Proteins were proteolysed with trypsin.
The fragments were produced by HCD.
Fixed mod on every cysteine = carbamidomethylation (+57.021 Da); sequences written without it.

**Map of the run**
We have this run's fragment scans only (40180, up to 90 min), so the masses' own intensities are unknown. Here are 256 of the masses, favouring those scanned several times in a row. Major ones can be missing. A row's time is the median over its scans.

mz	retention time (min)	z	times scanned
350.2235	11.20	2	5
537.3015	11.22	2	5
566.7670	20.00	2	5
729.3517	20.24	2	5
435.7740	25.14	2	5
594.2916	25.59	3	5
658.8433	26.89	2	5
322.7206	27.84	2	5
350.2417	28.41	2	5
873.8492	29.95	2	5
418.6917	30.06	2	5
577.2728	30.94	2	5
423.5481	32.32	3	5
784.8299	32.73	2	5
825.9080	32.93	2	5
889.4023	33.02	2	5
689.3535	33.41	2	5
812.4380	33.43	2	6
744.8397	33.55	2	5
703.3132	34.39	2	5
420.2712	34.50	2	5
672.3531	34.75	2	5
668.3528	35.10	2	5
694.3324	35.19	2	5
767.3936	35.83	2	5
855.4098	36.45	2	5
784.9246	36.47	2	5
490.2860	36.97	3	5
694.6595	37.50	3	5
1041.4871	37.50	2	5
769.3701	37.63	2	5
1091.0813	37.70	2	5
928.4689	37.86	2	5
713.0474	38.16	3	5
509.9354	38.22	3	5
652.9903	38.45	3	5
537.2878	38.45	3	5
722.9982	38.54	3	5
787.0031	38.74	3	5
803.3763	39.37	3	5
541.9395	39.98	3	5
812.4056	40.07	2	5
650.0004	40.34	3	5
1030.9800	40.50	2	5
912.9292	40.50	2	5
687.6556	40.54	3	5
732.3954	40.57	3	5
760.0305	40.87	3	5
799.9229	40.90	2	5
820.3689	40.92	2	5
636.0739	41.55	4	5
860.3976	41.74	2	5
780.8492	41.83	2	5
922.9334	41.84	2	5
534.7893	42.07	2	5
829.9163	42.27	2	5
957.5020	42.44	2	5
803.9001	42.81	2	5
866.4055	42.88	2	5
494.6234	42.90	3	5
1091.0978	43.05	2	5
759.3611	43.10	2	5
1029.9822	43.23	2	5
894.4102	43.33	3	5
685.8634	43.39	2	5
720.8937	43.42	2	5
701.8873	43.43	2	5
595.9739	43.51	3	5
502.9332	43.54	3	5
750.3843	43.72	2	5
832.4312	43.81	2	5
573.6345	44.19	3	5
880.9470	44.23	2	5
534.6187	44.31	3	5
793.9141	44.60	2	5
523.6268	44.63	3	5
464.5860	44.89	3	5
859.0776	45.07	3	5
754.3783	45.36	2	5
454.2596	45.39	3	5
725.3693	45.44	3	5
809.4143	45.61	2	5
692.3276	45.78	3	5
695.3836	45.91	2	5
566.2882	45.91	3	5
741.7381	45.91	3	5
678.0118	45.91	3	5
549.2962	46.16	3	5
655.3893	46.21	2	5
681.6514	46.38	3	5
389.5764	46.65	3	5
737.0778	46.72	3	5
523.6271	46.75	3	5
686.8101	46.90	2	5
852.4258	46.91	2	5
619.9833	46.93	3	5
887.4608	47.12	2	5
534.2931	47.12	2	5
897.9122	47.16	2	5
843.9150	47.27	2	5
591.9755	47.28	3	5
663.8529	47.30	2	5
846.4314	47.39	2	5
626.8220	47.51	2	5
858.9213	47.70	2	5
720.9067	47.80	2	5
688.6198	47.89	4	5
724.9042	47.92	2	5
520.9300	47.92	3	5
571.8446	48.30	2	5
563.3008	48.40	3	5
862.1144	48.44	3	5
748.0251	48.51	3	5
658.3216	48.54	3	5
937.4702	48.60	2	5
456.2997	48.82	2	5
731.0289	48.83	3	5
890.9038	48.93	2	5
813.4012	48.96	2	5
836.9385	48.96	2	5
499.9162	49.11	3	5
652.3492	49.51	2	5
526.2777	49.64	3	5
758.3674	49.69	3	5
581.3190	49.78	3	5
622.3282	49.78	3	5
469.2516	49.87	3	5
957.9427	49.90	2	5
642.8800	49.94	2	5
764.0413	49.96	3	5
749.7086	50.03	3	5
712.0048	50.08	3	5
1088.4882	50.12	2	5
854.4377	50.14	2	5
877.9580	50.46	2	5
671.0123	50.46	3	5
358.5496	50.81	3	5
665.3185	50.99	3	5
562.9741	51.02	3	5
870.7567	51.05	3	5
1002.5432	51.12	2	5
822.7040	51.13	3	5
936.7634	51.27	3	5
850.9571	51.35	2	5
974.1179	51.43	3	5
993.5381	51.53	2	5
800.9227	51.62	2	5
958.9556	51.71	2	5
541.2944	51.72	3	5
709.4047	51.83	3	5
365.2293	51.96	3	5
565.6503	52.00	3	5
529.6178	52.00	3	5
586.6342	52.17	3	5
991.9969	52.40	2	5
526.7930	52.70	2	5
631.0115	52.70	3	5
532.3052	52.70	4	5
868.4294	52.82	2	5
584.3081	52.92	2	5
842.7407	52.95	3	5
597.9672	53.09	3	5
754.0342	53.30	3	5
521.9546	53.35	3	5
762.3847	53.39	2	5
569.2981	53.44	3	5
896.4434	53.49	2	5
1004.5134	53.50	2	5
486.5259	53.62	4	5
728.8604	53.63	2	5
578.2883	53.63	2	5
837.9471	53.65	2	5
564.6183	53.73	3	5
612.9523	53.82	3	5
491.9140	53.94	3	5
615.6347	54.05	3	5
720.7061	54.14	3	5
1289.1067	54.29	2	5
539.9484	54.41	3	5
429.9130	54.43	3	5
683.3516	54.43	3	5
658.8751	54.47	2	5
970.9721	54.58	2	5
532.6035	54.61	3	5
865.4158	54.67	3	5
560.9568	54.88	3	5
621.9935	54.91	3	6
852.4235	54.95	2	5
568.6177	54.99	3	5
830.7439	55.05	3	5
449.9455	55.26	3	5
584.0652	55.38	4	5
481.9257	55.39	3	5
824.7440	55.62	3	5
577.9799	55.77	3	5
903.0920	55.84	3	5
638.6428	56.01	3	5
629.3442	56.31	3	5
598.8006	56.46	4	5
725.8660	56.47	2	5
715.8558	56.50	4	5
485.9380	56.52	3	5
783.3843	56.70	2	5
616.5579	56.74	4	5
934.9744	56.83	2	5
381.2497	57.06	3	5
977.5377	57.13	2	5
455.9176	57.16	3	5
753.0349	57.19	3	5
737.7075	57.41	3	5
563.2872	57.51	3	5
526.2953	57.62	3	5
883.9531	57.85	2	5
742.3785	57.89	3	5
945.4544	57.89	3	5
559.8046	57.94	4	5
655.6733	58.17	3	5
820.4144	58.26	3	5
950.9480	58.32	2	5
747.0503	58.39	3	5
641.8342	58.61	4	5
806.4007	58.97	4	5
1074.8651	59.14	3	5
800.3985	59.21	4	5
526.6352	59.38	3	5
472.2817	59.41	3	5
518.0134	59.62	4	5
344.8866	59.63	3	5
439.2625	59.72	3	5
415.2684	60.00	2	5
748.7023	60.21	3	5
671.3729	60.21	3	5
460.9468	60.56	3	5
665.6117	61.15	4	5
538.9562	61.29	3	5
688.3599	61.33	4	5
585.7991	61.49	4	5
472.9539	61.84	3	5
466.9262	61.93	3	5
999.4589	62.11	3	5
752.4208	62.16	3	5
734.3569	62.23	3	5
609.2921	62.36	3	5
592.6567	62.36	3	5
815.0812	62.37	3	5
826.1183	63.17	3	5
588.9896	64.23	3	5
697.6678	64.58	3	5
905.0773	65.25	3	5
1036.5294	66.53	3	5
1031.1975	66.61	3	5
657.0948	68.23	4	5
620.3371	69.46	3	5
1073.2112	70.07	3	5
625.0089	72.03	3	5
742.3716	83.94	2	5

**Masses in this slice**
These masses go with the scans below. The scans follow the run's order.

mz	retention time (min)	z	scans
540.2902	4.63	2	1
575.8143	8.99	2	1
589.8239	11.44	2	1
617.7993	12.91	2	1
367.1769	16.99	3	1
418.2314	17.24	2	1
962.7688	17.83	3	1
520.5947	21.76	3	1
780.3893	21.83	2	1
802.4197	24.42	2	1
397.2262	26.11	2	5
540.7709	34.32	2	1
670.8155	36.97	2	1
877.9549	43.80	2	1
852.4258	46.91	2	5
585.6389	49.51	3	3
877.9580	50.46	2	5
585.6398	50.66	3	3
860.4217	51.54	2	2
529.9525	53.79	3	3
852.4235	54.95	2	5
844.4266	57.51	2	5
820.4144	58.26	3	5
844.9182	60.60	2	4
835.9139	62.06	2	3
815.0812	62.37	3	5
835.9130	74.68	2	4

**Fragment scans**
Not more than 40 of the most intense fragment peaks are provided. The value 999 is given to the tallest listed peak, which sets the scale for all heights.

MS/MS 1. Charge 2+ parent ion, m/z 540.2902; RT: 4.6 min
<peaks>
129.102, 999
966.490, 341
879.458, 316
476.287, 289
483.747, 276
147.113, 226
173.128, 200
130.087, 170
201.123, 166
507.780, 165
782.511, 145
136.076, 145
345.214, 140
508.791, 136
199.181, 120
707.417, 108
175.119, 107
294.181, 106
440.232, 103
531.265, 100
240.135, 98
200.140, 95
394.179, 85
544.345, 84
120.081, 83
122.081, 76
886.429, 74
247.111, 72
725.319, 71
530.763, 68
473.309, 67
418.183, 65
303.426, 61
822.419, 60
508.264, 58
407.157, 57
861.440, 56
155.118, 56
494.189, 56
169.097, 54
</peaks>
Proposed peptide: LSGDYAKPTK (prob. 99%)
Annotated peaks: y1-H2O at 129.102; y1-NH3 at 130.087; imm Y at 136.076; y1 at 147.113; a2 at 173.128; internal AK at 200.140; b2 at 201.123; b3-H2O at 240.135; y3 at 345.214; internal GDYA at 407.157; y8²⁺ at 440.232; y4 at 473.309; y9²⁺ at 483.747; y5 at 544.345; y8-H2O at 861.440; y8 at 879.458; y9 at 966.490

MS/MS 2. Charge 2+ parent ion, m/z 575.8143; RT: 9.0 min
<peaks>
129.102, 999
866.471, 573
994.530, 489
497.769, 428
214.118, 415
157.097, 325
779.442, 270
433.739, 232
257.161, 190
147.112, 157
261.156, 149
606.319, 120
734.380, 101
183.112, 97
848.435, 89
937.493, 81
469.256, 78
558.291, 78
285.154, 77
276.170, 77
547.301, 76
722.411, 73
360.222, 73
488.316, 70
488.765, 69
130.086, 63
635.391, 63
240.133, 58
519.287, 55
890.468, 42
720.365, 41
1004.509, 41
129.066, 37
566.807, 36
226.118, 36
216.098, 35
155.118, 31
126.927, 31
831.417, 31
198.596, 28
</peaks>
Proposed peptide: GVGASGSFKVNK (prob. 99%)
Annotated peaks: internal GA at 129.066; a2 at 129.102; y1-NH3 at 130.086; y1 at 147.112; b2 at 157.097; b3 at 214.118; internal GAS at 216.098; a4 at 257.161; y2 at 261.156; internal FK at 276.170; b4 at 285.154; y3 at 360.222; y8²⁺ at 433.739; y9²⁺ at 469.256; y4 at 488.316; y10-H2O²⁺ at 488.765; y10²⁺ at 497.769; y11²⁺ at 547.301; precursor-H2O²⁺ at 566.807; y5 at 635.391; y6 at 722.411; y7 at 779.442; y8 at 866.471; b10 at 890.468; y9 at 937.493; y10 at 994.530; b11 at 1004.509

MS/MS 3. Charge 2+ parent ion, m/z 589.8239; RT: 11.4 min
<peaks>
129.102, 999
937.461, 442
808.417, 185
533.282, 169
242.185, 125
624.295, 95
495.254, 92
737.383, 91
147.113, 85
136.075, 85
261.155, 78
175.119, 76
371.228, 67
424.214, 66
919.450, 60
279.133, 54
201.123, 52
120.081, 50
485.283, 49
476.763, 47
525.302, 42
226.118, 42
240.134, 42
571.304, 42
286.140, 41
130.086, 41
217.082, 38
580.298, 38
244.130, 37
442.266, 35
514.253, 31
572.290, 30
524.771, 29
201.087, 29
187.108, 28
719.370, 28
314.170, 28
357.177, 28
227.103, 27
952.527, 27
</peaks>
Proposed peptide: LKEAIEAYNK (prob. 99%)
Annotated peaks: y1-H2O at 129.102; y1-NH3 at 130.086; imm Y at 136.075; y1 at 147.113; internal EA at 201.087; b2 at 242.185; y2-NH3 at 244.130; y2 at 261.155; internal EAI at 314.170; b3 at 371.228; y3 at 424.214; b4 at 442.266; y4 at 495.254; y9-NH3²⁺ at 524.771; y9²⁺ at 533.282; y5 at 624.295; y6-H2O at 719.370; y6 at 737.383; y7 at 808.417; y8-H2O at 919.450; y8 at 937.461

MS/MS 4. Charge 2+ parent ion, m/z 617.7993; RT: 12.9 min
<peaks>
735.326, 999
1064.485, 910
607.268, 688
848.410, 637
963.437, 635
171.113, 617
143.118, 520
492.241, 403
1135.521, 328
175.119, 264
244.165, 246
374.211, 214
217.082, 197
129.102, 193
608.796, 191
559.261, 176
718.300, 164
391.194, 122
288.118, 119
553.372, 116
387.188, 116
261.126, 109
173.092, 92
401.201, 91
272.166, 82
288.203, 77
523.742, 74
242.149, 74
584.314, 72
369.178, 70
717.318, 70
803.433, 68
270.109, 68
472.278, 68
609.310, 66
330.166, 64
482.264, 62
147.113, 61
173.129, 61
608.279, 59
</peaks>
Proposed peptide: VATDLQDTSER (prob. 99%)
Annotated peaks: a2 at 143.118; b2 at 171.113; internal AT at 173.092; y1 at 175.119; internal TD at 217.082; internal LQ at 242.149; a3 at 244.165; internal ATD-H2O at 270.109; internal ATD at 288.118; internal TDL at 330.166; b4-H2O at 369.178; b4 at 387.188; y3 at 391.194; internal ATDL at 401.201; b5-H2O at 482.264; y4 at 492.241; y9-H2O²⁺ at 523.742; y10-H2O²⁺ at 559.261; y5 at 607.268; precursor-H2O²⁺ at 608.796; y6-H2O at 717.318; y6-NH3 at 718.300; y6 at 735.326; y7 at 848.410; y8 at 963.437; y9 at 1064.485; y10 at 1135.521

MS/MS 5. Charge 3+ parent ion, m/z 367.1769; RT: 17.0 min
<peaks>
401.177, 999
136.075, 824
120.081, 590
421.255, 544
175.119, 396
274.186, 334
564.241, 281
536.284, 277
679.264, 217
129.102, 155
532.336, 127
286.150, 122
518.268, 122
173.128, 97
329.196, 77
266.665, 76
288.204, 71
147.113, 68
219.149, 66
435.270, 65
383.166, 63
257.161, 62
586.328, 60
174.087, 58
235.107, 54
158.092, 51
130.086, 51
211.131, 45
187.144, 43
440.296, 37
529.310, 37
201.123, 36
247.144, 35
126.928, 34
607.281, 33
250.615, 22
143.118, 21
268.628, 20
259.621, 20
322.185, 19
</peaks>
Proposed peptide: REDYDFVR (prob. 99%)
Annotated peaks: imm F at 120.081; imm Y at 136.075; y1-NH3 at 158.092; y1 at 175.119; y3²⁺ at 211.131; internal FV-CO at 219.149; internal FV at 247.144; y2-NH3 at 257.161; y2 at 274.186; b2 at 286.150; b3-H2O at 383.166; b3 at 401.177; y3 at 421.255; y4-H2O at 518.268; y4 at 536.284; b4 at 564.241; b5 at 679.264

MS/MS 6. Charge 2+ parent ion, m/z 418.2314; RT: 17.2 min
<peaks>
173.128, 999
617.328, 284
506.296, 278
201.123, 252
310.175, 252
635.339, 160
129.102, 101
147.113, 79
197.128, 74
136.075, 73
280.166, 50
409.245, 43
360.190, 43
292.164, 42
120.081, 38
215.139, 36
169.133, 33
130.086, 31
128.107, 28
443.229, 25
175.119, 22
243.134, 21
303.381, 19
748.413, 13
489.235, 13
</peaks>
Proposed peptide: SLEPVYK (prob. 99%)
Annotated peaks: y1-H2O at 129.102; y1-NH3 at 130.086; imm Y at 136.075; y1 at 147.113; internal PV-CO at 169.133; a2 at 173.128; internal PV at 197.128; b2 at 201.123; internal LE-CO at 215.139; internal LE at 243.134; y2-H2O at 292.164; y2 at 310.175; internal PVY at 360.190; y3 at 409.245; internal EPVY at 489.235; y4 at 506.296; y5-H2O at 617.328; y5 at 635.339

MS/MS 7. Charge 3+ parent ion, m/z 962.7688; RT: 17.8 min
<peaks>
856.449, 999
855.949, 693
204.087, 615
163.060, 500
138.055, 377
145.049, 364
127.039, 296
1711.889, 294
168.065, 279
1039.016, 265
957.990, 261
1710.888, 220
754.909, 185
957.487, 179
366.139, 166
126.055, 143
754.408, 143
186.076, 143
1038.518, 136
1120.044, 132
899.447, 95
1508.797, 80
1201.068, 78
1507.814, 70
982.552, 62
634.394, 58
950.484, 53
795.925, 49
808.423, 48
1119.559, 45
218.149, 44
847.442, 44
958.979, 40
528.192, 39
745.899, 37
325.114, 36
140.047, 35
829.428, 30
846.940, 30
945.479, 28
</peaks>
Proposed peptide: TTLN[+1378.4757]KSNDGLFVAK (prob. 90%)
Annotated peaks: oxonium HexNAc fragment at 138.055; oxonium HexNAc-2H2O at 168.065; oxonium HexNAc-H2O at 186.076; oxonium HexNAc at 204.087; y2 at 218.149; oxonium HexHexNAc at 366.139; oxonium Hex2HexNAc at 528.192; y6 at 634.394; Y0²⁺ at 754.408; Y0²⁺+i at 754.909; Y1²⁺ at 855.949; Y1²⁺+i at 856.449; y9 at 950.484; Y2²⁺ at 957.487; Y2²⁺+i at 957.990; Y3²⁺ at 1038.518; Y3²⁺+i at 1039.016; Y4²⁺ at 1119.559; Y0 at 1507.814; Y1 at 1710.888; Y1+i at 1711.889

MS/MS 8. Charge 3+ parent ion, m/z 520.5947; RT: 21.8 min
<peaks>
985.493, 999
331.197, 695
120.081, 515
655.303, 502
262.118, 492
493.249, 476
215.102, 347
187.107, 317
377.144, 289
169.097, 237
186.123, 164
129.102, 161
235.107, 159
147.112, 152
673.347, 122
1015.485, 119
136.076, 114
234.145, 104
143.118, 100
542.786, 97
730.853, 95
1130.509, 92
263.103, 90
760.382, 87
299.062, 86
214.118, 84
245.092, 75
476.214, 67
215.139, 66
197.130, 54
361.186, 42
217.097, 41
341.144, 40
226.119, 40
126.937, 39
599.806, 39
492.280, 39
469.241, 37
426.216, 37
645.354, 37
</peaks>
Proposed peptide: VDFNVPQDKADPSK (prob. 99%)
Annotated peaks: imm F at 120.081; y1-H2O at 129.102; y1 at 147.112; internal NV-CO at 186.123; a2 at 187.107; internal VP at 197.130; internal NV at 214.118; b2 at 215.102; internal PQ at 226.119; y2 at 234.145; internal DF-CO at 235.107; internal FN at 262.118; internal DF at 263.103; y3 at 331.197; internal PQD at 341.144; internal FNV at 361.186; internal DFN at 377.144; internal PQDK at 469.241; b4 at 476.214; y9²⁺ at 493.249; y10²⁺ at 542.786; y11²⁺ at 599.806; y6 at 645.354; b6-NH3 at 655.303; y12²⁺ at 673.347; y13²⁺ at 730.853; y7 at 760.382; y9 at 985.493

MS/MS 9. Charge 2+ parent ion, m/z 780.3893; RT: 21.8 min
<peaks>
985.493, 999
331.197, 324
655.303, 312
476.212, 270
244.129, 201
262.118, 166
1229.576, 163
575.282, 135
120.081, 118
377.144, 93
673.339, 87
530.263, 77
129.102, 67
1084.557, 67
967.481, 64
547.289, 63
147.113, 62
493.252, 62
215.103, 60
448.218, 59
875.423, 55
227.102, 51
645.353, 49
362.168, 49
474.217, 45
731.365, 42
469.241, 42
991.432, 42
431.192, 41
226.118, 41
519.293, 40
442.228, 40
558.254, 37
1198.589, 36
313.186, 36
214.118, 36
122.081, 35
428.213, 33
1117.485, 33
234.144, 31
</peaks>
Same neutral mass as scan 8, at another charge and at about the same time. The peaks in common include scan 8's b4, y1, y2, y3, y6, y9, y9²⁺ and y12²⁺.
Proposed peptide: VDFNVPQDKADPSK (prob. 99%)
Annotated peaks: imm F at 120.081; y1-H2O at 129.102; y1 at 147.113; internal NV at 214.118; b2 at 215.103; internal PQ at 226.118; y2 at 234.144; internal DK at 244.129; internal FN at 262.118; y3-H2O at 313.186; y3 at 331.197; b3 at 362.168; internal DFN at 377.144; y4-H2O at 428.213; a4 at 448.218; internal PQDK at 469.241; b4 at 476.212; y9²⁺ at 493.252; a5 at 547.289; b5-NH3 at 558.254; b5 at 575.282; y6 at 645.353; b6-NH3 at 655.303; y12²⁺ at 673.339; y9-H2O at 967.481; y9 at 985.493; y10 at 1084.557; y11 at 1198.589; b11 at 1229.576

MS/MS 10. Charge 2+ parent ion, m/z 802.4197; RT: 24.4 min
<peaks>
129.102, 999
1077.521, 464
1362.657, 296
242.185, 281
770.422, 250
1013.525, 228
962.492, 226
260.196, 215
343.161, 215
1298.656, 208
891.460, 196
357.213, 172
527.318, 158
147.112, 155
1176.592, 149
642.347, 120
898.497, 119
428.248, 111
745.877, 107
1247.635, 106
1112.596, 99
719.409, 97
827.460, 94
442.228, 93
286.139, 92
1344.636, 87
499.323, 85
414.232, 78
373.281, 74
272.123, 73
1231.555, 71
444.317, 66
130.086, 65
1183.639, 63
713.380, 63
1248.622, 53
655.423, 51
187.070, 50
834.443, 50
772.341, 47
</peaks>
Proposed peptide: LKDAVDAGDM[+15.9949]QAILK (prob. 99%)
Annotated peaks: y1-H2O at 129.102; y1-NH3 at 130.086; y1 at 147.112; internal DA at 187.070; b2 at 242.185; y2 at 260.196; internal DAV at 286.139; internal VDAG at 343.161; b3 at 357.213; y3 at 373.281; internal KDAV at 414.232; b4 at 428.248; y4 at 444.317; a5 at 499.323; b5 at 527.318; b6 at 642.347; b7 at 713.380; y6 at 719.409; y14²⁺ at 745.877; precursor-CH4SO²⁺ at 770.422; y8-CH4SO at 827.460; y7 at 834.443; y8 at 891.460; y9-CH4SO at 898.497; y9 at 962.492; y10-CH4SO at 1013.525; y10 at 1077.521; y11-CH4SO at 1112.596; y11 at 1176.592; b12 at 1231.555; y12 at 1247.635; y13-CH4SO at 1298.656; b13 at 1344.636; y13 at 1362.657

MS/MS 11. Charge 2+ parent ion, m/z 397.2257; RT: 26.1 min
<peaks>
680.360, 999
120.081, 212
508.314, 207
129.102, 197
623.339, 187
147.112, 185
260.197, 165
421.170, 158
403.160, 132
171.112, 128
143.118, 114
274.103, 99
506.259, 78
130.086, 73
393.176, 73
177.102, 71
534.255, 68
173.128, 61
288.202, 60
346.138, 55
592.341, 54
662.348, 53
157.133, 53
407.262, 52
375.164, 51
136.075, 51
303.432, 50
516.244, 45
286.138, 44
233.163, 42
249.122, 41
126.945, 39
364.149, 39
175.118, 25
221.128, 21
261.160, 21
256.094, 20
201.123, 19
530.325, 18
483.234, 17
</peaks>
Proposed peptide: LGDTFIK (prob. 95%)
Annotated peaks: imm F at 120.081; y1-H2O at 129.102; y1-NH3 at 130.086; a2 at 143.118; y1 at 147.112; b2 at 171.112; internal TF-CO at 221.128; internal FI-CO at 233.163; internal TF at 249.122; internal GDT-H2O at 256.094; y2 at 260.197; internal FI at 261.160; internal GDT at 274.103; b3 at 286.138; internal DTF-H2O at 346.138; internal DTF at 364.149; y3 at 407.262; internal GDTF at 421.170; a5 at 506.259; y4 at 508.314; b5-H2O at 516.244; b5 at 534.255; y5 at 623.339; y6-H2O at 662.348; y6 at 680.360

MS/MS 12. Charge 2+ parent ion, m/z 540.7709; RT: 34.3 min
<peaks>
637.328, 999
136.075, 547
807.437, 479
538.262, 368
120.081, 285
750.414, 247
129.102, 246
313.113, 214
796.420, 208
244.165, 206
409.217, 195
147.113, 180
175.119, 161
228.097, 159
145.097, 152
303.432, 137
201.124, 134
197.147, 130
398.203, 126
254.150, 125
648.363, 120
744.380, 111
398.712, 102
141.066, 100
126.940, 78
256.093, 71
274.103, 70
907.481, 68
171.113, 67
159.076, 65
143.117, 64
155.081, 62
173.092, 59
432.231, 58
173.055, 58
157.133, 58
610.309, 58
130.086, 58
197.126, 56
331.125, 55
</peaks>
Proposed peptide: DGTGIVEFSR (prob. 99%)
Annotated peaks: imm F at 120.081; internal GT-H2O at 141.066; internal GI-CO at 143.117; internal GT at 159.076; internal GI at 171.113; b2 at 173.055; y1 at 175.119; b3-H2O at 256.093; b3 at 274.103; b4-H2O at 313.113; b4 at 331.125; y3 at 409.217; y4 at 538.262; y5 at 637.328; y6 at 750.414; y7 at 807.437

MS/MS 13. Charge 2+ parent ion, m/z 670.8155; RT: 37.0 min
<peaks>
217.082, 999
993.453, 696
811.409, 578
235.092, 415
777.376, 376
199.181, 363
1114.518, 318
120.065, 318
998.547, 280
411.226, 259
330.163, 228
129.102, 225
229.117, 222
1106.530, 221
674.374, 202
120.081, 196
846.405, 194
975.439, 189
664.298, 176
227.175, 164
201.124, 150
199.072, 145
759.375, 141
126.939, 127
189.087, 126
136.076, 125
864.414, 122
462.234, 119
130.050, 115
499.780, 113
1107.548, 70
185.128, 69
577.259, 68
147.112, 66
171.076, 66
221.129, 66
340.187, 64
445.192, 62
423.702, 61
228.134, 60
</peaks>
Proposed peptide: KAFDDSISELDT (prob. 99%)
Annotated peaks: y1 at 120.065; imm F at 120.081; internal SI at 201.124; y2-H2O at 217.082; internal LD at 229.117; y2 at 235.092; y3-H2O at 330.163; b8-H2O²⁺ at 423.702; internal SELD at 445.192; b4 at 462.234; b5 at 577.259; b6 at 664.298; b7-H2O at 759.375; b7 at 777.376; b8-H2O at 846.405; b8 at 864.414; b9-H2O at 975.439; b9 at 993.453; b10 at 1106.530

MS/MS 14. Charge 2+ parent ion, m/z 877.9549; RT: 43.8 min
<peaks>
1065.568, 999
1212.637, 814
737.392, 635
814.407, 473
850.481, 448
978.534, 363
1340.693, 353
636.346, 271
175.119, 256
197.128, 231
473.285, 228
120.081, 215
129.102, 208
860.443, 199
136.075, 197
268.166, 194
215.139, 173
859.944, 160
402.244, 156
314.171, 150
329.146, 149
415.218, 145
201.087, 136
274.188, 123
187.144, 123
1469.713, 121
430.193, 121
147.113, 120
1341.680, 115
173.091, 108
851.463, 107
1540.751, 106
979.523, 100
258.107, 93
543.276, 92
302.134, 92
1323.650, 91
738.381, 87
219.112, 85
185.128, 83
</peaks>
Proposed peptide: ITAEQFSQLTYAQVR (prob. 99%)
Annotated peaks: imm F at 120.081; imm Y at 136.075; internal TA at 173.091; y1 at 175.119; a2 at 187.144; b2-H2O at 197.128; internal AE at 201.087; b2 at 215.139; internal EQ at 258.107; b3-H2O at 268.166; y2 at 274.188; internal TAE at 302.134; internal AEQ at 329.146; y3 at 402.244; b4 at 415.218; internal TAEQ at 430.193; y4 at 473.285; b5 at 543.276; y5 at 636.346; y6 at 737.392; y7 at 850.481; y8 at 978.534; y9 at 1065.568; y10 at 1212.637; y11 at 1340.693

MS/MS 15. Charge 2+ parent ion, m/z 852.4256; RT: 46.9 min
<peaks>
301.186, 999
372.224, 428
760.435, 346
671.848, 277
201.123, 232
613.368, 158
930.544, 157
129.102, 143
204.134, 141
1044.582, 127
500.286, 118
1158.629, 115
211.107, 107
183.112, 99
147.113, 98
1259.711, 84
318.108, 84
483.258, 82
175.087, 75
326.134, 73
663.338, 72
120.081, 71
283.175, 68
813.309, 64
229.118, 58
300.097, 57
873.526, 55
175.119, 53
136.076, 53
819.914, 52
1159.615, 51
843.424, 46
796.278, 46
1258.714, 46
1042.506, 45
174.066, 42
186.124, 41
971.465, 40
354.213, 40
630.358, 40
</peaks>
Proposed peptide: EVDW[+15.9949]NNGIFLQAPGK (prob. 75%); else something unlisted (prob. 25%)
Annotated peaks: imm F at 120.081; y1-H2O at 129.102; y1 at 147.113; y2-H2O at 186.124; a2 at 201.123; y2 at 204.134; b2-H2O at 211.107; b2 at 229.118; y3-H2O at 283.175; y3 at 301.186; internal DW[+15.9949] at 318.108; b3-H2O at 326.134; y4-H2O at 354.213; y4 at 372.224; y5-NH3 at 483.258; y5 at 500.286; y6 at 613.368; y7 at 760.435; b7-H2O at 813.309; precursor-H2O²⁺ at 843.424; y8 at 873.526; y9 at 930.544; y10 at 1044.582; y11 at 1158.629

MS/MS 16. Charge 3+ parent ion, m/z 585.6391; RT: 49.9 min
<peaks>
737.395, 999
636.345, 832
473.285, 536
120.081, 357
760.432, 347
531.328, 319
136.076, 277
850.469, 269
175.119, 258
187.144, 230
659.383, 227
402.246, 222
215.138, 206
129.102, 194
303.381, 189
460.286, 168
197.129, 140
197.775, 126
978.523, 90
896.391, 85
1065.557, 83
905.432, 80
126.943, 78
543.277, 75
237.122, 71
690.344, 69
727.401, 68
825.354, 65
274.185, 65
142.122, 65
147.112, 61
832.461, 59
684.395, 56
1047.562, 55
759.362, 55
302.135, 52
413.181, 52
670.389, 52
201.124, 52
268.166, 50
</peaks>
Same neutral mass as scan 14, in a different charge state, but 6 min later. Shared peaks include scan 14's y2, y3, y4, y5, y6, y7, y8 and y9.
Proposed peptide: ITAEQFSQLTYAQVR (prob. 99%)
Annotated peaks: imm F at 120.081; imm Y at 136.076; y1 at 175.119; a2 at 187.144; b2-H2O at 197.129; b2 at 215.138; b3-H2O at 268.166; y2 at 274.185; internal TAE at 302.135; y3 at 402.246; y4 at 473.285; b5 at 543.277; y5 at 636.345; b6 at 690.344; y6 at 737.395; b7-H2O at 759.362; y7-H2O at 832.461; y7 at 850.469; b8 at 905.432; y8 at 978.523; y9-H2O at 1047.562; y9 at 1065.557

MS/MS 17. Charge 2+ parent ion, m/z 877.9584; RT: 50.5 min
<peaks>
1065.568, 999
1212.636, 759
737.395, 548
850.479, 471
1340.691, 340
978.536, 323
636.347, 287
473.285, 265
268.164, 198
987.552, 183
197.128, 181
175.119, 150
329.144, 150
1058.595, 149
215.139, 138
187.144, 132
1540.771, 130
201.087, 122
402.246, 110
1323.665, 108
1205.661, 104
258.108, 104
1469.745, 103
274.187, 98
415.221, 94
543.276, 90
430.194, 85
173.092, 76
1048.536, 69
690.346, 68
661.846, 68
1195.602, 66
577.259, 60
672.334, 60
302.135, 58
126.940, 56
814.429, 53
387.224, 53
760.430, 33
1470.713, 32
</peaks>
The same neutral mass as scan 16, at another charge. Recurring here: that scan's y2, y3, y4, y5, y6, y7, y8 and y9.
Proposed peptide: ITAEQFSQLTYAQVR (prob. 99%)
Annotated peaks: internal TA at 173.092; y1 at 175.119; a2 at 187.144; b2-H2O at 197.128; internal AE at 201.087; b2 at 215.139; internal EQ at 258.108; b3-H2O at 268.164; y2 at 274.187; internal TAE at 302.135; internal AEQ at 329.144; a4 at 387.224; y3 at 402.246; b4 at 415.221; internal TAEQ at 430.194; y4 at 473.285; b5 at 543.276; y5 at 636.347; y11-H2O²⁺ at 661.846; b6-H2O at 672.334; b6 at 690.346; y6 at 737.395; y7 at 850.479; y8 at 978.536; y9-NH3 at 1048.536; y9 at 1065.568; y10-NH3 at 1195.602; y10 at 1212.636; y11-NH3 at 1323.665; y11 at 1340.691; y12 at 1469.745; y13 at 1540.771

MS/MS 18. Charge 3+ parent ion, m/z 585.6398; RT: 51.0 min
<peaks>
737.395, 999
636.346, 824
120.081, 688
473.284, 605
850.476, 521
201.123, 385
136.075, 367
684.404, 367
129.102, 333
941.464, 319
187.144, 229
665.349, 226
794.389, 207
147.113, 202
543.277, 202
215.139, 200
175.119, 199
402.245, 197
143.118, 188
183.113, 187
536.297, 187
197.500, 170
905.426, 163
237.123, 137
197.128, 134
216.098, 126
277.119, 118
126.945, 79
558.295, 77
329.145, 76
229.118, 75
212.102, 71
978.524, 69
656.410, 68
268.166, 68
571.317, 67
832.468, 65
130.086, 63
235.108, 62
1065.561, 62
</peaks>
Same precursor as scan 16. Shared peaks include scan 16's y1, y3, y4, y5, y6, y7, y8 and y9.
Proposed peptide: ITAEQFSQLTYAQVR (prob. 99%)
Annotated peaks: imm F at 120.081; imm Y at 136.075; y1 at 175.119; a2 at 187.144; b2-H2O at 197.128; b2 at 215.139; internal SQ at 216.098; internal FS at 235.108; b3-H2O at 268.166; internal AEQ at 329.145; y3 at 402.245; y4 at 473.284; b5 at 543.277; y5 at 636.346; y6 at 737.395; y7-H2O at 832.468; y7 at 850.476; b8 at 905.426; y8 at 978.524; y9 at 1065.561

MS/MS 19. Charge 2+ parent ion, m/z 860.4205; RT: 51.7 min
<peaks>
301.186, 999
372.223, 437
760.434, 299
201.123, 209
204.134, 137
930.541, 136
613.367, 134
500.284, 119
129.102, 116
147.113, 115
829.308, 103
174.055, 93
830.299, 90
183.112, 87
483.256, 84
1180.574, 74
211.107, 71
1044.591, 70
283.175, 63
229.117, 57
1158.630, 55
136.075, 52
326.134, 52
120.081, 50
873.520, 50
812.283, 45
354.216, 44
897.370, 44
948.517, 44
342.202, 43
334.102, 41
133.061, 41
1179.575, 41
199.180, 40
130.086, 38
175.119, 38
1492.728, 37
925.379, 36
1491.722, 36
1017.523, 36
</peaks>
Proposed peptide: EVDW[+31.9898]NNGIFLQAPGK (prob. 90%)
Annotated peaks: imm F at 120.081; y1-H2O at 129.102; y1-NH3 at 130.086; y1 at 147.113; a2 at 201.123; y2 at 204.134; b2-H2O at 211.107; b2 at 229.117; y3-H2O at 283.175; y3 at 301.186; b3-H2O at 326.134; internal DW[+31.9898] at 334.102; y4-H2O at 354.216; y4 at 372.223; y5-NH3 at 483.256; y5 at 500.284; y6 at 613.367; y7 at 760.434; b7-H2O at 829.308; b7-NH3 at 830.299; y8 at 873.520; y9 at 930.541; y10 at 1044.591; y11 at 1158.630; y13 at 1491.722; y13+i at 1492.728

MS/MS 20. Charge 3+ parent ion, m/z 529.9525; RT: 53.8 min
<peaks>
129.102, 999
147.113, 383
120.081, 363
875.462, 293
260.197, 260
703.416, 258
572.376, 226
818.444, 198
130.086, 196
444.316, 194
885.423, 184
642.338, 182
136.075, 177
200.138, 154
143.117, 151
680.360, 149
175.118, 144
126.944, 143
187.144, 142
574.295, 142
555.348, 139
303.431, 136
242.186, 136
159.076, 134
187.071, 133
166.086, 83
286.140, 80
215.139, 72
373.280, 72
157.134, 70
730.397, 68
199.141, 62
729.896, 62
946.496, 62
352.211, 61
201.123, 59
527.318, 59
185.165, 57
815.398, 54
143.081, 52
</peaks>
Against scan 10, the neutral mass is about 15.99 Da lighter. The peaks in common include that scan's b2, b5, b6, y1, y2, y3 and y4. Shifted by that mass: that scan's y6 to 703.416, y7 to 818.444, y8 to 875.462, y9 to 946.496.
Proposed peptide: LKDAVDAGDMQAILK (prob. 99%)
Annotated peaks: y1-H2O at 129.102; y1-NH3 at 130.086; y1 at 147.113; internal DA-CO at 159.076; internal DA at 187.071; y3²⁺ at 187.144; b2 at 242.186; y2 at 260.197; internal DAV at 286.140; y6²⁺ at 352.211; y3 at 373.280; y4 at 444.316; b5 at 527.318; y5-NH3 at 555.348; y5 at 572.376; b6 at 642.338; y6 at 703.416; y7 at 818.444; y8 at 875.462; b9 at 885.423; y9 at 946.496

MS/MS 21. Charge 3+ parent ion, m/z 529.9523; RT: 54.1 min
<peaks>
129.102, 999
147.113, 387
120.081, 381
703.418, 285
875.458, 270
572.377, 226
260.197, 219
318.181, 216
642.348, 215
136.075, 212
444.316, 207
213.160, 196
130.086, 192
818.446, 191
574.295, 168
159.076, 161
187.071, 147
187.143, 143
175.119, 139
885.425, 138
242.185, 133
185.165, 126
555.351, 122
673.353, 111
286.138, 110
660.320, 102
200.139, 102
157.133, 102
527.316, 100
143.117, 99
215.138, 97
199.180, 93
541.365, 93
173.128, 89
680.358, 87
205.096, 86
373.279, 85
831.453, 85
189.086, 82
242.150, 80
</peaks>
Same precursor as scan 20 and at about the same time. Shared peaks include scan 20's y2, y3, y3²⁺, y4, y5, y6, y7 and y8.
Proposed peptide: LKDAVDAGDMQAILK (prob. 99%)
Annotated peaks: y1-H2O at 129.102; y1-NH3 at 130.086; y1 at 147.113; internal DA-CO at 159.076; internal DA at 187.071; y3²⁺ at 187.143; b2 at 242.185; y2 at 260.197; internal DAV at 286.138; y3 at 373.279; y4 at 444.316; b5 at 527.316; y5-NH3 at 555.351; y5 at 572.377; b6 at 642.348; y6 at 703.418; y7 at 818.446; y8 at 875.458; b9 at 885.425

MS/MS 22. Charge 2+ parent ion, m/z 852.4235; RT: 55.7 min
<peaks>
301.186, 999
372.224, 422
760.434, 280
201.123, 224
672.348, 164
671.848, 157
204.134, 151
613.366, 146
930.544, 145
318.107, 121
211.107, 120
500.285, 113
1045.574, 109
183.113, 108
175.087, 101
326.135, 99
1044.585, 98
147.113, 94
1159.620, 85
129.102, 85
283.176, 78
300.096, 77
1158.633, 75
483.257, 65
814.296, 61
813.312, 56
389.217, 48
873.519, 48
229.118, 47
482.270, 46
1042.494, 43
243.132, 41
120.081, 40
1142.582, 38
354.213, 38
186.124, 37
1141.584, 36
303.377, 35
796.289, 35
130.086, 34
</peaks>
Relative to scan 19, the neutral mass is about 15.99 Da lighter. The peaks in common include that scan's y4, y5, y6, y7, y8, y9, y10 and y11.
Proposed peptide: EVDW[+15.9949]NNGIFLQAPGK (prob. 75%); else something unlisted (prob. 25%)
Annotated peaks: imm F at 120.081; y1-H2O at 129.102; y1-NH3 at 130.086; y1 at 147.113; y2-H2O at 186.124; a2 at 201.123; y2 at 204.134; b2-H2O at 211.107; b2 at 229.118; y3-H2O at 283.176; y3 at 301.186; internal DW[+15.9949] at 318.107; b3-H2O at 326.135; y4-H2O at 354.213; y4 at 372.224; internal FLQ at 389.217; y5-NH3 at 483.257; y5 at 500.285; y6 at 613.366; y12-NH3²⁺ at 672.348; y7 at 760.434; b7-H2O at 813.312; b7-NH3 at 814.296; y8 at 873.519; y9 at 930.544; y10 at 1044.585; y11 at 1158.633

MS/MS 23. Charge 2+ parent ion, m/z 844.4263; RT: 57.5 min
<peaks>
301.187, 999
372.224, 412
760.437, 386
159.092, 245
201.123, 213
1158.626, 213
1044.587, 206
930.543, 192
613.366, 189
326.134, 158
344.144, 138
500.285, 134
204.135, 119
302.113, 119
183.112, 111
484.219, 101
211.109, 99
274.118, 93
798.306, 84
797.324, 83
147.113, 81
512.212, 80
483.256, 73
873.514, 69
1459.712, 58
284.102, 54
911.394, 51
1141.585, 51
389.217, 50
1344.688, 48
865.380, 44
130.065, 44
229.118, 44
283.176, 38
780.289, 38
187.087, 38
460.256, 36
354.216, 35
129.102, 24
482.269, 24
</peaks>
Against scan 19, the neutral mass is about 31.99 Da lighter. The peaks in common include that scan's y4, y5, y6, y7, y8, y9, y10 and y11. Shifted by that mass: scan 19's y13 to 1459.712.
Proposed peptide: EVDWNNGIFLQAPGK (prob. 99%)
Annotated peaks: y1-H2O at 129.102; y1 at 147.113; imm W at 159.092; a2 at 201.123; y2 at 204.135; b2-H2O at 211.109; b2 at 229.118; internal DW-CO at 274.118; y3-H2O at 283.176; y3 at 301.187; internal DW at 302.113; b3-H2O at 326.134; b3 at 344.144; y4-H2O at 354.216; y4 at 372.224; internal FLQ at 389.217; internal FLQA at 460.256; y5-NH3 at 483.256; y5 at 500.285; b4-H2O at 512.212; y6 at 613.366; y7 at 760.437; b7-H2O at 797.324; b7-NH3 at 798.306; y8 at 873.514; b8-NH3 at 911.394; y9 at 930.543; y10 at 1044.587; y11-NH3 at 1141.585; y11 at 1158.626; y12 at 1344.688; y13 at 1459.712

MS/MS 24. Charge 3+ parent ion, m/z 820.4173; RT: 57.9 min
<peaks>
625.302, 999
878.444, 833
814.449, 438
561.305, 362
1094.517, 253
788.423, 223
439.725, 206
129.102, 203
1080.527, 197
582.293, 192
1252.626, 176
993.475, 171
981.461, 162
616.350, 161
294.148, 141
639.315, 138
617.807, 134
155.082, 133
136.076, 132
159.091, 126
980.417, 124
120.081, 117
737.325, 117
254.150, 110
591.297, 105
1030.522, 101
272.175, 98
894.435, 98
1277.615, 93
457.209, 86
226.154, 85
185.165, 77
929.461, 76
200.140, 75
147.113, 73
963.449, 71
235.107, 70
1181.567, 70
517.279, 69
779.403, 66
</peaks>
Proposed peptide: AKVM[+15.9949]AVYDSVTAITDPGVPAYM[+15.9949]K (prob. 90%)
Annotated peaks: y1-H2O at 129.102; imm Y at 136.076; y1 at 147.113; internal PG at 155.082; b2 at 200.140; internal AY at 235.107; internal PGV at 254.150; y2 at 294.148; y8²⁺ at 439.725; y3 at 457.209; b5 at 517.279; y5-CH4SO at 561.305; b11-H2O²⁺ at 582.293; b11²⁺ at 591.297; b6 at 616.350; b12-H2O²⁺ at 617.807; y5 at 625.302; b7 at 779.403; y8-CH4SO at 814.449; y8 at 878.444; b8 at 894.435; b9-H2O at 963.449; b9 at 981.461; y9 at 993.475; y10-CH4SO at 1030.522; b10 at 1080.527; y10 at 1094.517; b11 at 1181.567; b12 at 1252.626

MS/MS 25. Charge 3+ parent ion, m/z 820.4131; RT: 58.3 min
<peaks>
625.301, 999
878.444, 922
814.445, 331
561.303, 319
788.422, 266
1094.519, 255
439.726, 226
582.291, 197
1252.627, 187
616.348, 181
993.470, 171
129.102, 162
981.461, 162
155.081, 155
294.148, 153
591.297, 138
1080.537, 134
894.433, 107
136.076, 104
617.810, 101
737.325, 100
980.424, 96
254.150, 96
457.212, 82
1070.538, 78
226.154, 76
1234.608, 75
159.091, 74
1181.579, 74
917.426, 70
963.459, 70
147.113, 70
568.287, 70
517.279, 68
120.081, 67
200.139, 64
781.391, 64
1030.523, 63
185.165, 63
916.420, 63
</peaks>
Same precursor as scan 24 and at about the same time. The peaks in common include scan 24's y1, y2, y3, y5, y8, y8²⁺, y9 and y10.
Proposed peptide: AKVM[+15.9949]AVYDSVTAITDPGVPAYM[+15.9949]K (prob. 99%)
Annotated peaks: y1-H2O at 129.102; imm Y at 136.076; y1 at 147.113; internal PG at 155.081; b2 at 200.139; internal PGV at 254.150; y2 at 294.148; y8²⁺ at 439.726; y3 at 457.212; b5 at 517.279; y5-CH4SO at 561.303; b11-H2O²⁺ at 582.291; b11²⁺ at 591.297; b6 at 616.348; b12-H2O²⁺ at 617.810; y5 at 625.301; y7 at 781.391; y8-CH4SO at 814.445; y8 at 878.444; b8 at 894.433; b9-H2O at 963.459; y9 at 993.470; y10-CH4SO at 1030.523; b10 at 1080.537; y10 at 1094.519; b11 at 1181.579; b12-H2O at 1234.608; b12 at 1252.627

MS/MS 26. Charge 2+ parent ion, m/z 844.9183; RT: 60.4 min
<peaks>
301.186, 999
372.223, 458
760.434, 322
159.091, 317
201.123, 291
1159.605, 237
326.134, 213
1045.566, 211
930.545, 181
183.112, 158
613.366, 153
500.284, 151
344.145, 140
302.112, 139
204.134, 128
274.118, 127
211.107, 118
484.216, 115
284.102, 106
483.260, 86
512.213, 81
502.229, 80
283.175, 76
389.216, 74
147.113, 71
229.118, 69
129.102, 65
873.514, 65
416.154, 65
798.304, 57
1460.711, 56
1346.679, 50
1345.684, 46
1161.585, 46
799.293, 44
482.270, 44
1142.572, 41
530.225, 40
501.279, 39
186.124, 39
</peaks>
Against scan 23, the neutral mass is about 0.98 Da heavier. Shared peaks include that scan's y2, y3, y4, y5, y6, y7, y8 and y9. Moved by the same mass: scan 23's y10 to 1045.566, y11 to 1159.605, y12 to 1345.684, y13 to 1460.711.
Proposed peptide: EVDWNN[+0.9840]GIFLQAPGK (prob. 98%)
Annotated peaks: y1-H2O at 129.102; y1 at 147.113; imm W at 159.091; y2-H2O at 186.124; a2 at 201.123; y2 at 204.134; b2-H2O at 211.107; b2 at 229.118; internal DW-CO at 274.118; y3-H2O at 283.175; y3 at 301.186; internal DW at 302.112; b3-H2O at 326.134; b3 at 344.145; y4 at 372.223; internal FLQ at 389.216; internal DWN at 416.154; y5-NH3 at 483.260; y5 at 500.284; a4 at 502.229; b4-H2O at 512.213; b4 at 530.225; y6 at 613.366; y7 at 760.434; b7-H2O at 798.304; b7-NH3 at 799.293; y8 at 873.514; y9 at 930.545; y10 at 1045.566; y11-NH3 at 1142.572; y11 at 1159.605; y12 at 1345.684; y12+i at 1346.679; y13 at 1460.711

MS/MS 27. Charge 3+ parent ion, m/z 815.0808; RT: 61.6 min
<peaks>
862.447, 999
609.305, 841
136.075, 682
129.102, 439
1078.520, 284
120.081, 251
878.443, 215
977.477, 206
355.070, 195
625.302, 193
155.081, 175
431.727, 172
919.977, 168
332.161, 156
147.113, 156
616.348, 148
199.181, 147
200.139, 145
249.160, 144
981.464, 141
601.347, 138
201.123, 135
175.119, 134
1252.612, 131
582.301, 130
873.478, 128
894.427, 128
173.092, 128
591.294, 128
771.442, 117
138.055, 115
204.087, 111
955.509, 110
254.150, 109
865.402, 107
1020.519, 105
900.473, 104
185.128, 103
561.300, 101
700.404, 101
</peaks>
Compared with scan 25, the neutral mass is about 16.00 Da lighter. Shared peaks include scan 25's b2, b6, b8, b11²⁺, b12 and y1. Shifted by that mass, divided by the ion's charge: scan 25's y5 to 609.305, y8 to 862.447, y8²⁺ to 431.727, y9 to 977.477, y10 to 1078.520.
Proposed peptide: AKVM[+15.9949]AVYDSVTAITDPGVPAYMK (prob. 99%)
Annotated peaks: y1-H2O at 129.102; imm Y at 136.075; y1 at 147.113; internal PG at 155.081; internal TA at 173.092; internal AI at 185.128; b2 at 200.139; internal VT at 201.123; internal PGV at 254.150; internal PAY at 332.161; y8²⁺ at 431.727; b11²⁺ at 591.294; y5 at 609.305; b6 at 616.348; y8 at 862.447; b8 at 894.427; y9 at 977.477; b9 at 981.464; y10 at 1078.520; b12 at 1252.612

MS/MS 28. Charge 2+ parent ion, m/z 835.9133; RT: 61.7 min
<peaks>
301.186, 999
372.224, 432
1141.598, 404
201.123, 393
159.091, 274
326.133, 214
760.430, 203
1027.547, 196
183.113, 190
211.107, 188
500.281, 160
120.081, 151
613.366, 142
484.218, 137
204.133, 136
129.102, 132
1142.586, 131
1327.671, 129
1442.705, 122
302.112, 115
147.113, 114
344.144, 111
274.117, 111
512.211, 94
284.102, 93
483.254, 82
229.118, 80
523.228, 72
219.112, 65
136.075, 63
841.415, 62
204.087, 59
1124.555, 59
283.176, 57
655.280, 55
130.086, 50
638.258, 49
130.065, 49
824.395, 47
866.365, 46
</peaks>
Relative to scan 23, this peptide measures about 17.03 Da lighter. The peaks in common include that scan's b3, y1, y2, y3, y4, y5, y6 and y7. Shifted by that mass: that scan's y10 to 1027.547, y11 to 1141.598, y12 to 1327.671, y13 to 1442.705.
Proposed peptide: EVDWNN[-17.0265]GIFLQAPGK (prob. 65%); else something unlisted (prob. 35%)
Annotated peaks: imm F at 120.081; y1-H2O at 129.102; y1-NH3 at 130.086; y1 at 147.113; imm W at 159.091; a2 at 201.123; y2 at 204.133; b2-H2O at 211.107; b2 at 229.118; internal DW-CO at 274.117; y3-H2O at 283.176; y3 at 301.186; internal DW at 302.112; b3-H2O at 326.133; b3 at 344.144; y4 at 372.224; y5-NH3 at 483.254; y5 at 500.281; b4-H2O at 512.211; y6 at 613.366; y7 at 760.430; y10 at 1027.547; y11 at 1141.598; y12 at 1327.671; y13 at 1442.705

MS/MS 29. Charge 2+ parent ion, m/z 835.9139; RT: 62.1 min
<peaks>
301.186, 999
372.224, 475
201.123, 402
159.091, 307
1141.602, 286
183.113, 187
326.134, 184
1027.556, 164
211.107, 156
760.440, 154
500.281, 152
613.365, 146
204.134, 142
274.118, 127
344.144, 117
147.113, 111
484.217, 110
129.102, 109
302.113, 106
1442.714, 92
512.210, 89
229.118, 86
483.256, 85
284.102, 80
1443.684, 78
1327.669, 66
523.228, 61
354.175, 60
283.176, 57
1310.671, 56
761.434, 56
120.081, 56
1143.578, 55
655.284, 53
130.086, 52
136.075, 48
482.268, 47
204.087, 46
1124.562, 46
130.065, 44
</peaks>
Compared with scan 23, the neutral mass is about 17.02 Da lighter. The peaks in common include that scan's b3, y1, y2, y3, y4, y5, y6 and y7. Moved by the same mass: that scan's y10 to 1027.556, y11 to 1141.602, y12 to 1327.669, y13 to 1442.714.
Proposed peptide: EVDWNN[-17.0265]GIFLQAPGK (prob. 65%); else something unlisted (prob. 35%)
Annotated peaks: imm F at 120.081; y1-H2O at 129.102; y1-NH3 at 130.086; y1 at 147.113; imm W at 159.091; a2 at 201.123; y2 at 204.134; b2-H2O at 211.107; b2 at 229.118; internal DW-CO at 274.118; y3-H2O at 283.176; y3 at 301.186; internal DW at 302.113; b3-H2O at 326.134; b3 at 344.144; internal QAPG at 354.175; y4 at 372.224; y5-NH3 at 483.256; y5 at 500.281; b4-H2O at 512.210; y6 at 613.365; y7 at 760.440; y10 at 1027.556; y11-NH3 at 1124.562; y11 at 1141.602; y12 at 1327.669; y13 at 1442.714

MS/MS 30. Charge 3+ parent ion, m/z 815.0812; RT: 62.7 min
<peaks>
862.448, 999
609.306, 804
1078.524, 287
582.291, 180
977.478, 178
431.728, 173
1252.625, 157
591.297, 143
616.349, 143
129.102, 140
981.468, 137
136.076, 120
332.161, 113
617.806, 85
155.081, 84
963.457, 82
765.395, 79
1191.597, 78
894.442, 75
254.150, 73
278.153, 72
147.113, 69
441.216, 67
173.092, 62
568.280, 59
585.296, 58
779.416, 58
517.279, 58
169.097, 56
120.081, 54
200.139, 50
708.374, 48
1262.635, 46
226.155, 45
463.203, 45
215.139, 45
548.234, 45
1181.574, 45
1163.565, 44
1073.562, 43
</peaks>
The same precursor as scan 27. Shared peaks include scan 27's b11²⁺, b12, y1, y5, y8, y8²⁺, y9 and y10.
Proposed peptide: AKVM[+15.9949]AVYDSVTAITDPGVPAYMK (prob. 99%)
Annotated peaks: y1-H2O at 129.102; imm Y at 136.076; y1 at 147.113; internal PG at 155.081; internal PA at 169.097; internal TA at 173.092; b2 at 200.139; internal IT at 215.139; internal PGV at 254.150; y2 at 278.153; internal PAY at 332.161; y8²⁺ at 431.728; y3 at 441.216; internal PAYM at 463.203; b5 at 517.279; b11-H2O²⁺ at 582.291; b11²⁺ at 591.297; y5 at 609.306; b6 at 616.349; b12-H2O²⁺ at 617.806; y6 at 708.374; y7 at 765.395; b7 at 779.416; y8 at 862.448; b8 at 894.442; b9-H2O at 963.457; y9 at 977.478; b9 at 981.468; y10 at 1078.524; b11-H2O at 1163.565; y11 at 1191.597; b12 at 1252.625; y12 at 1262.635

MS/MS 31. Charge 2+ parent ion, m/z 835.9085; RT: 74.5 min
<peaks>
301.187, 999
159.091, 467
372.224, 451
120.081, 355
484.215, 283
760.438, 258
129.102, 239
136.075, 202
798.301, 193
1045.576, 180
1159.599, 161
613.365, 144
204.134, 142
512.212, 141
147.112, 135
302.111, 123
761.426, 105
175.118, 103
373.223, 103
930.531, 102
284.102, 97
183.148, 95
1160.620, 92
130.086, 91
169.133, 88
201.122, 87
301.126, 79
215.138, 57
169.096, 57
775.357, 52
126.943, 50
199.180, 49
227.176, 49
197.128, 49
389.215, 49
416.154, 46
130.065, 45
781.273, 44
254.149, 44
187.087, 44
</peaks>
Proposed peptide: EVDWN[-17.0265]NGIFLQAPGK (prob. 35%); else EVDWNN[-17.0265]GIFLQAPGK (prob. 35%); else something unlisted (prob. 30%)
The fragments leave the site open.
Annotated peaks under the best match: imm F at 120.081; y1-H2O at 129.102; y1-NH3 at 130.086; y1 at 147.112; imm W at 159.091; internal AP at 169.096; a2 at 201.122; y2 at 204.134; internal WN[-17.0265] at 284.102; y3 at 301.187; internal DW at 302.111; y4 at 372.224; internal FLQ at 389.215; b4-H2O at 512.212; y6 at 613.365; y7 at 760.438; b7-NH3 at 781.273; b7 at 798.301; y9 at 930.531

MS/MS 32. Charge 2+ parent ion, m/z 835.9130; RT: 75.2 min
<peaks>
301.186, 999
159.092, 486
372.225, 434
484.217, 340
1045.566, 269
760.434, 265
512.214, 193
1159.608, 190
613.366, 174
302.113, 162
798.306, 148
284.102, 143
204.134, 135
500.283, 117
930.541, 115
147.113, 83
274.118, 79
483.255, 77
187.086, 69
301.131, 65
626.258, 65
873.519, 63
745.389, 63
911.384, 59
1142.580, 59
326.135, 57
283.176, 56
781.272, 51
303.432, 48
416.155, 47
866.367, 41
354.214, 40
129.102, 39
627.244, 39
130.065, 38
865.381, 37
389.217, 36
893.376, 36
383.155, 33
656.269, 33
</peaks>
Against scan 23, the neutral mass is about 17.03 Da lighter. Shared peaks include scan 23's y2, y3, y4, y5, y6, y7, y8 and y9.
Proposed peptide: EVDWNN[-17.0265]GIFLQAPGK (prob. 65%); else EVDWN[-17.0265]NGIFLQAPGK (prob. 10%); else something unlisted (prob. 25%)
The fragments leave the site open.
Annotated peaks under the best match: y1-H2O at 129.102; y1 at 147.113; imm W at 159.092; y2 at 204.134; internal DW-CO at 274.118; y3-H2O at 283.176; internal WN at 301.131; y3 at 301.186; internal DW at 302.113; b3-H2O at 326.135; y4-H2O at 354.214; y4 at 372.225; internal FLQ at 389.217; internal DWN at 416.155; y5-NH3 at 483.255; y5 at 500.283; b4-H2O at 512.214; y6 at 613.366; b5-H2O at 626.258; b5-NH3 at 627.244; y7 at 760.434; b7-NH3 at 781.272; b7 at 798.306; y8 at 873.519; b8-H2O at 893.376; b8 at 911.384; y9 at 930.541

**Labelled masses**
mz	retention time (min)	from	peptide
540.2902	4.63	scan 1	LSGDYAKPTK
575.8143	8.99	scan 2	GVGASGSFKVNK
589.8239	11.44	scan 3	LKEAIEAYNK
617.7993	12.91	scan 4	VATDLQDTSER
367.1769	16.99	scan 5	REDYDFVR
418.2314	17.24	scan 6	SLEPVYK
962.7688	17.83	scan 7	TTLN[+1378.4757]KSNDGLFVAK
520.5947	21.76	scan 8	VDFNVPQDKADPSK
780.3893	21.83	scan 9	VDFNVPQDKADPSK
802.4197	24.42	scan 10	LKDAVDAGDM[+15.9949]QAILK
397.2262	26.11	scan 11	LGDTFIK
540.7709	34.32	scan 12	DGTGIVEFSR
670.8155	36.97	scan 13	KAFDDSISELDT
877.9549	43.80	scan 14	ITAEQFSQLTYAQVR
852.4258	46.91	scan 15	EVDW[+15.9949]NNGIFLQAPGK (uncertain)
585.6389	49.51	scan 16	ITAEQFSQLTYAQVR
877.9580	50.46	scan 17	ITAEQFSQLTYAQVR
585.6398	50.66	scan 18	ITAEQFSQLTYAQVR
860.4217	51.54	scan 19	EVDW[+31.9898]NNGIFLQAPGK
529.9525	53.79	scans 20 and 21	LKDAVDAGDMQAILK
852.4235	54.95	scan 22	EVDW[+15.9949]NNGIFLQAPGK (uncertain)
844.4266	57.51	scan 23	EVDWNNGIFLQAPGK
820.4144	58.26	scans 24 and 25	AKVM[+15.9949]AVYDSVTAITDPGVPAYM[+15.9949]K
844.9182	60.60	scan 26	EVDWNN[+0.9840]GIFLQAPGK
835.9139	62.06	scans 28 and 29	EVDWNN[-17.0265]GIFLQAPGK (uncertain)
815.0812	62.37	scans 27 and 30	AKVM[+15.9949]AVYDSVTAITDPGVPAYMK
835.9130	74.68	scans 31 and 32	EVDWNN[-17.0265]GIFLQAPGK (uncertain)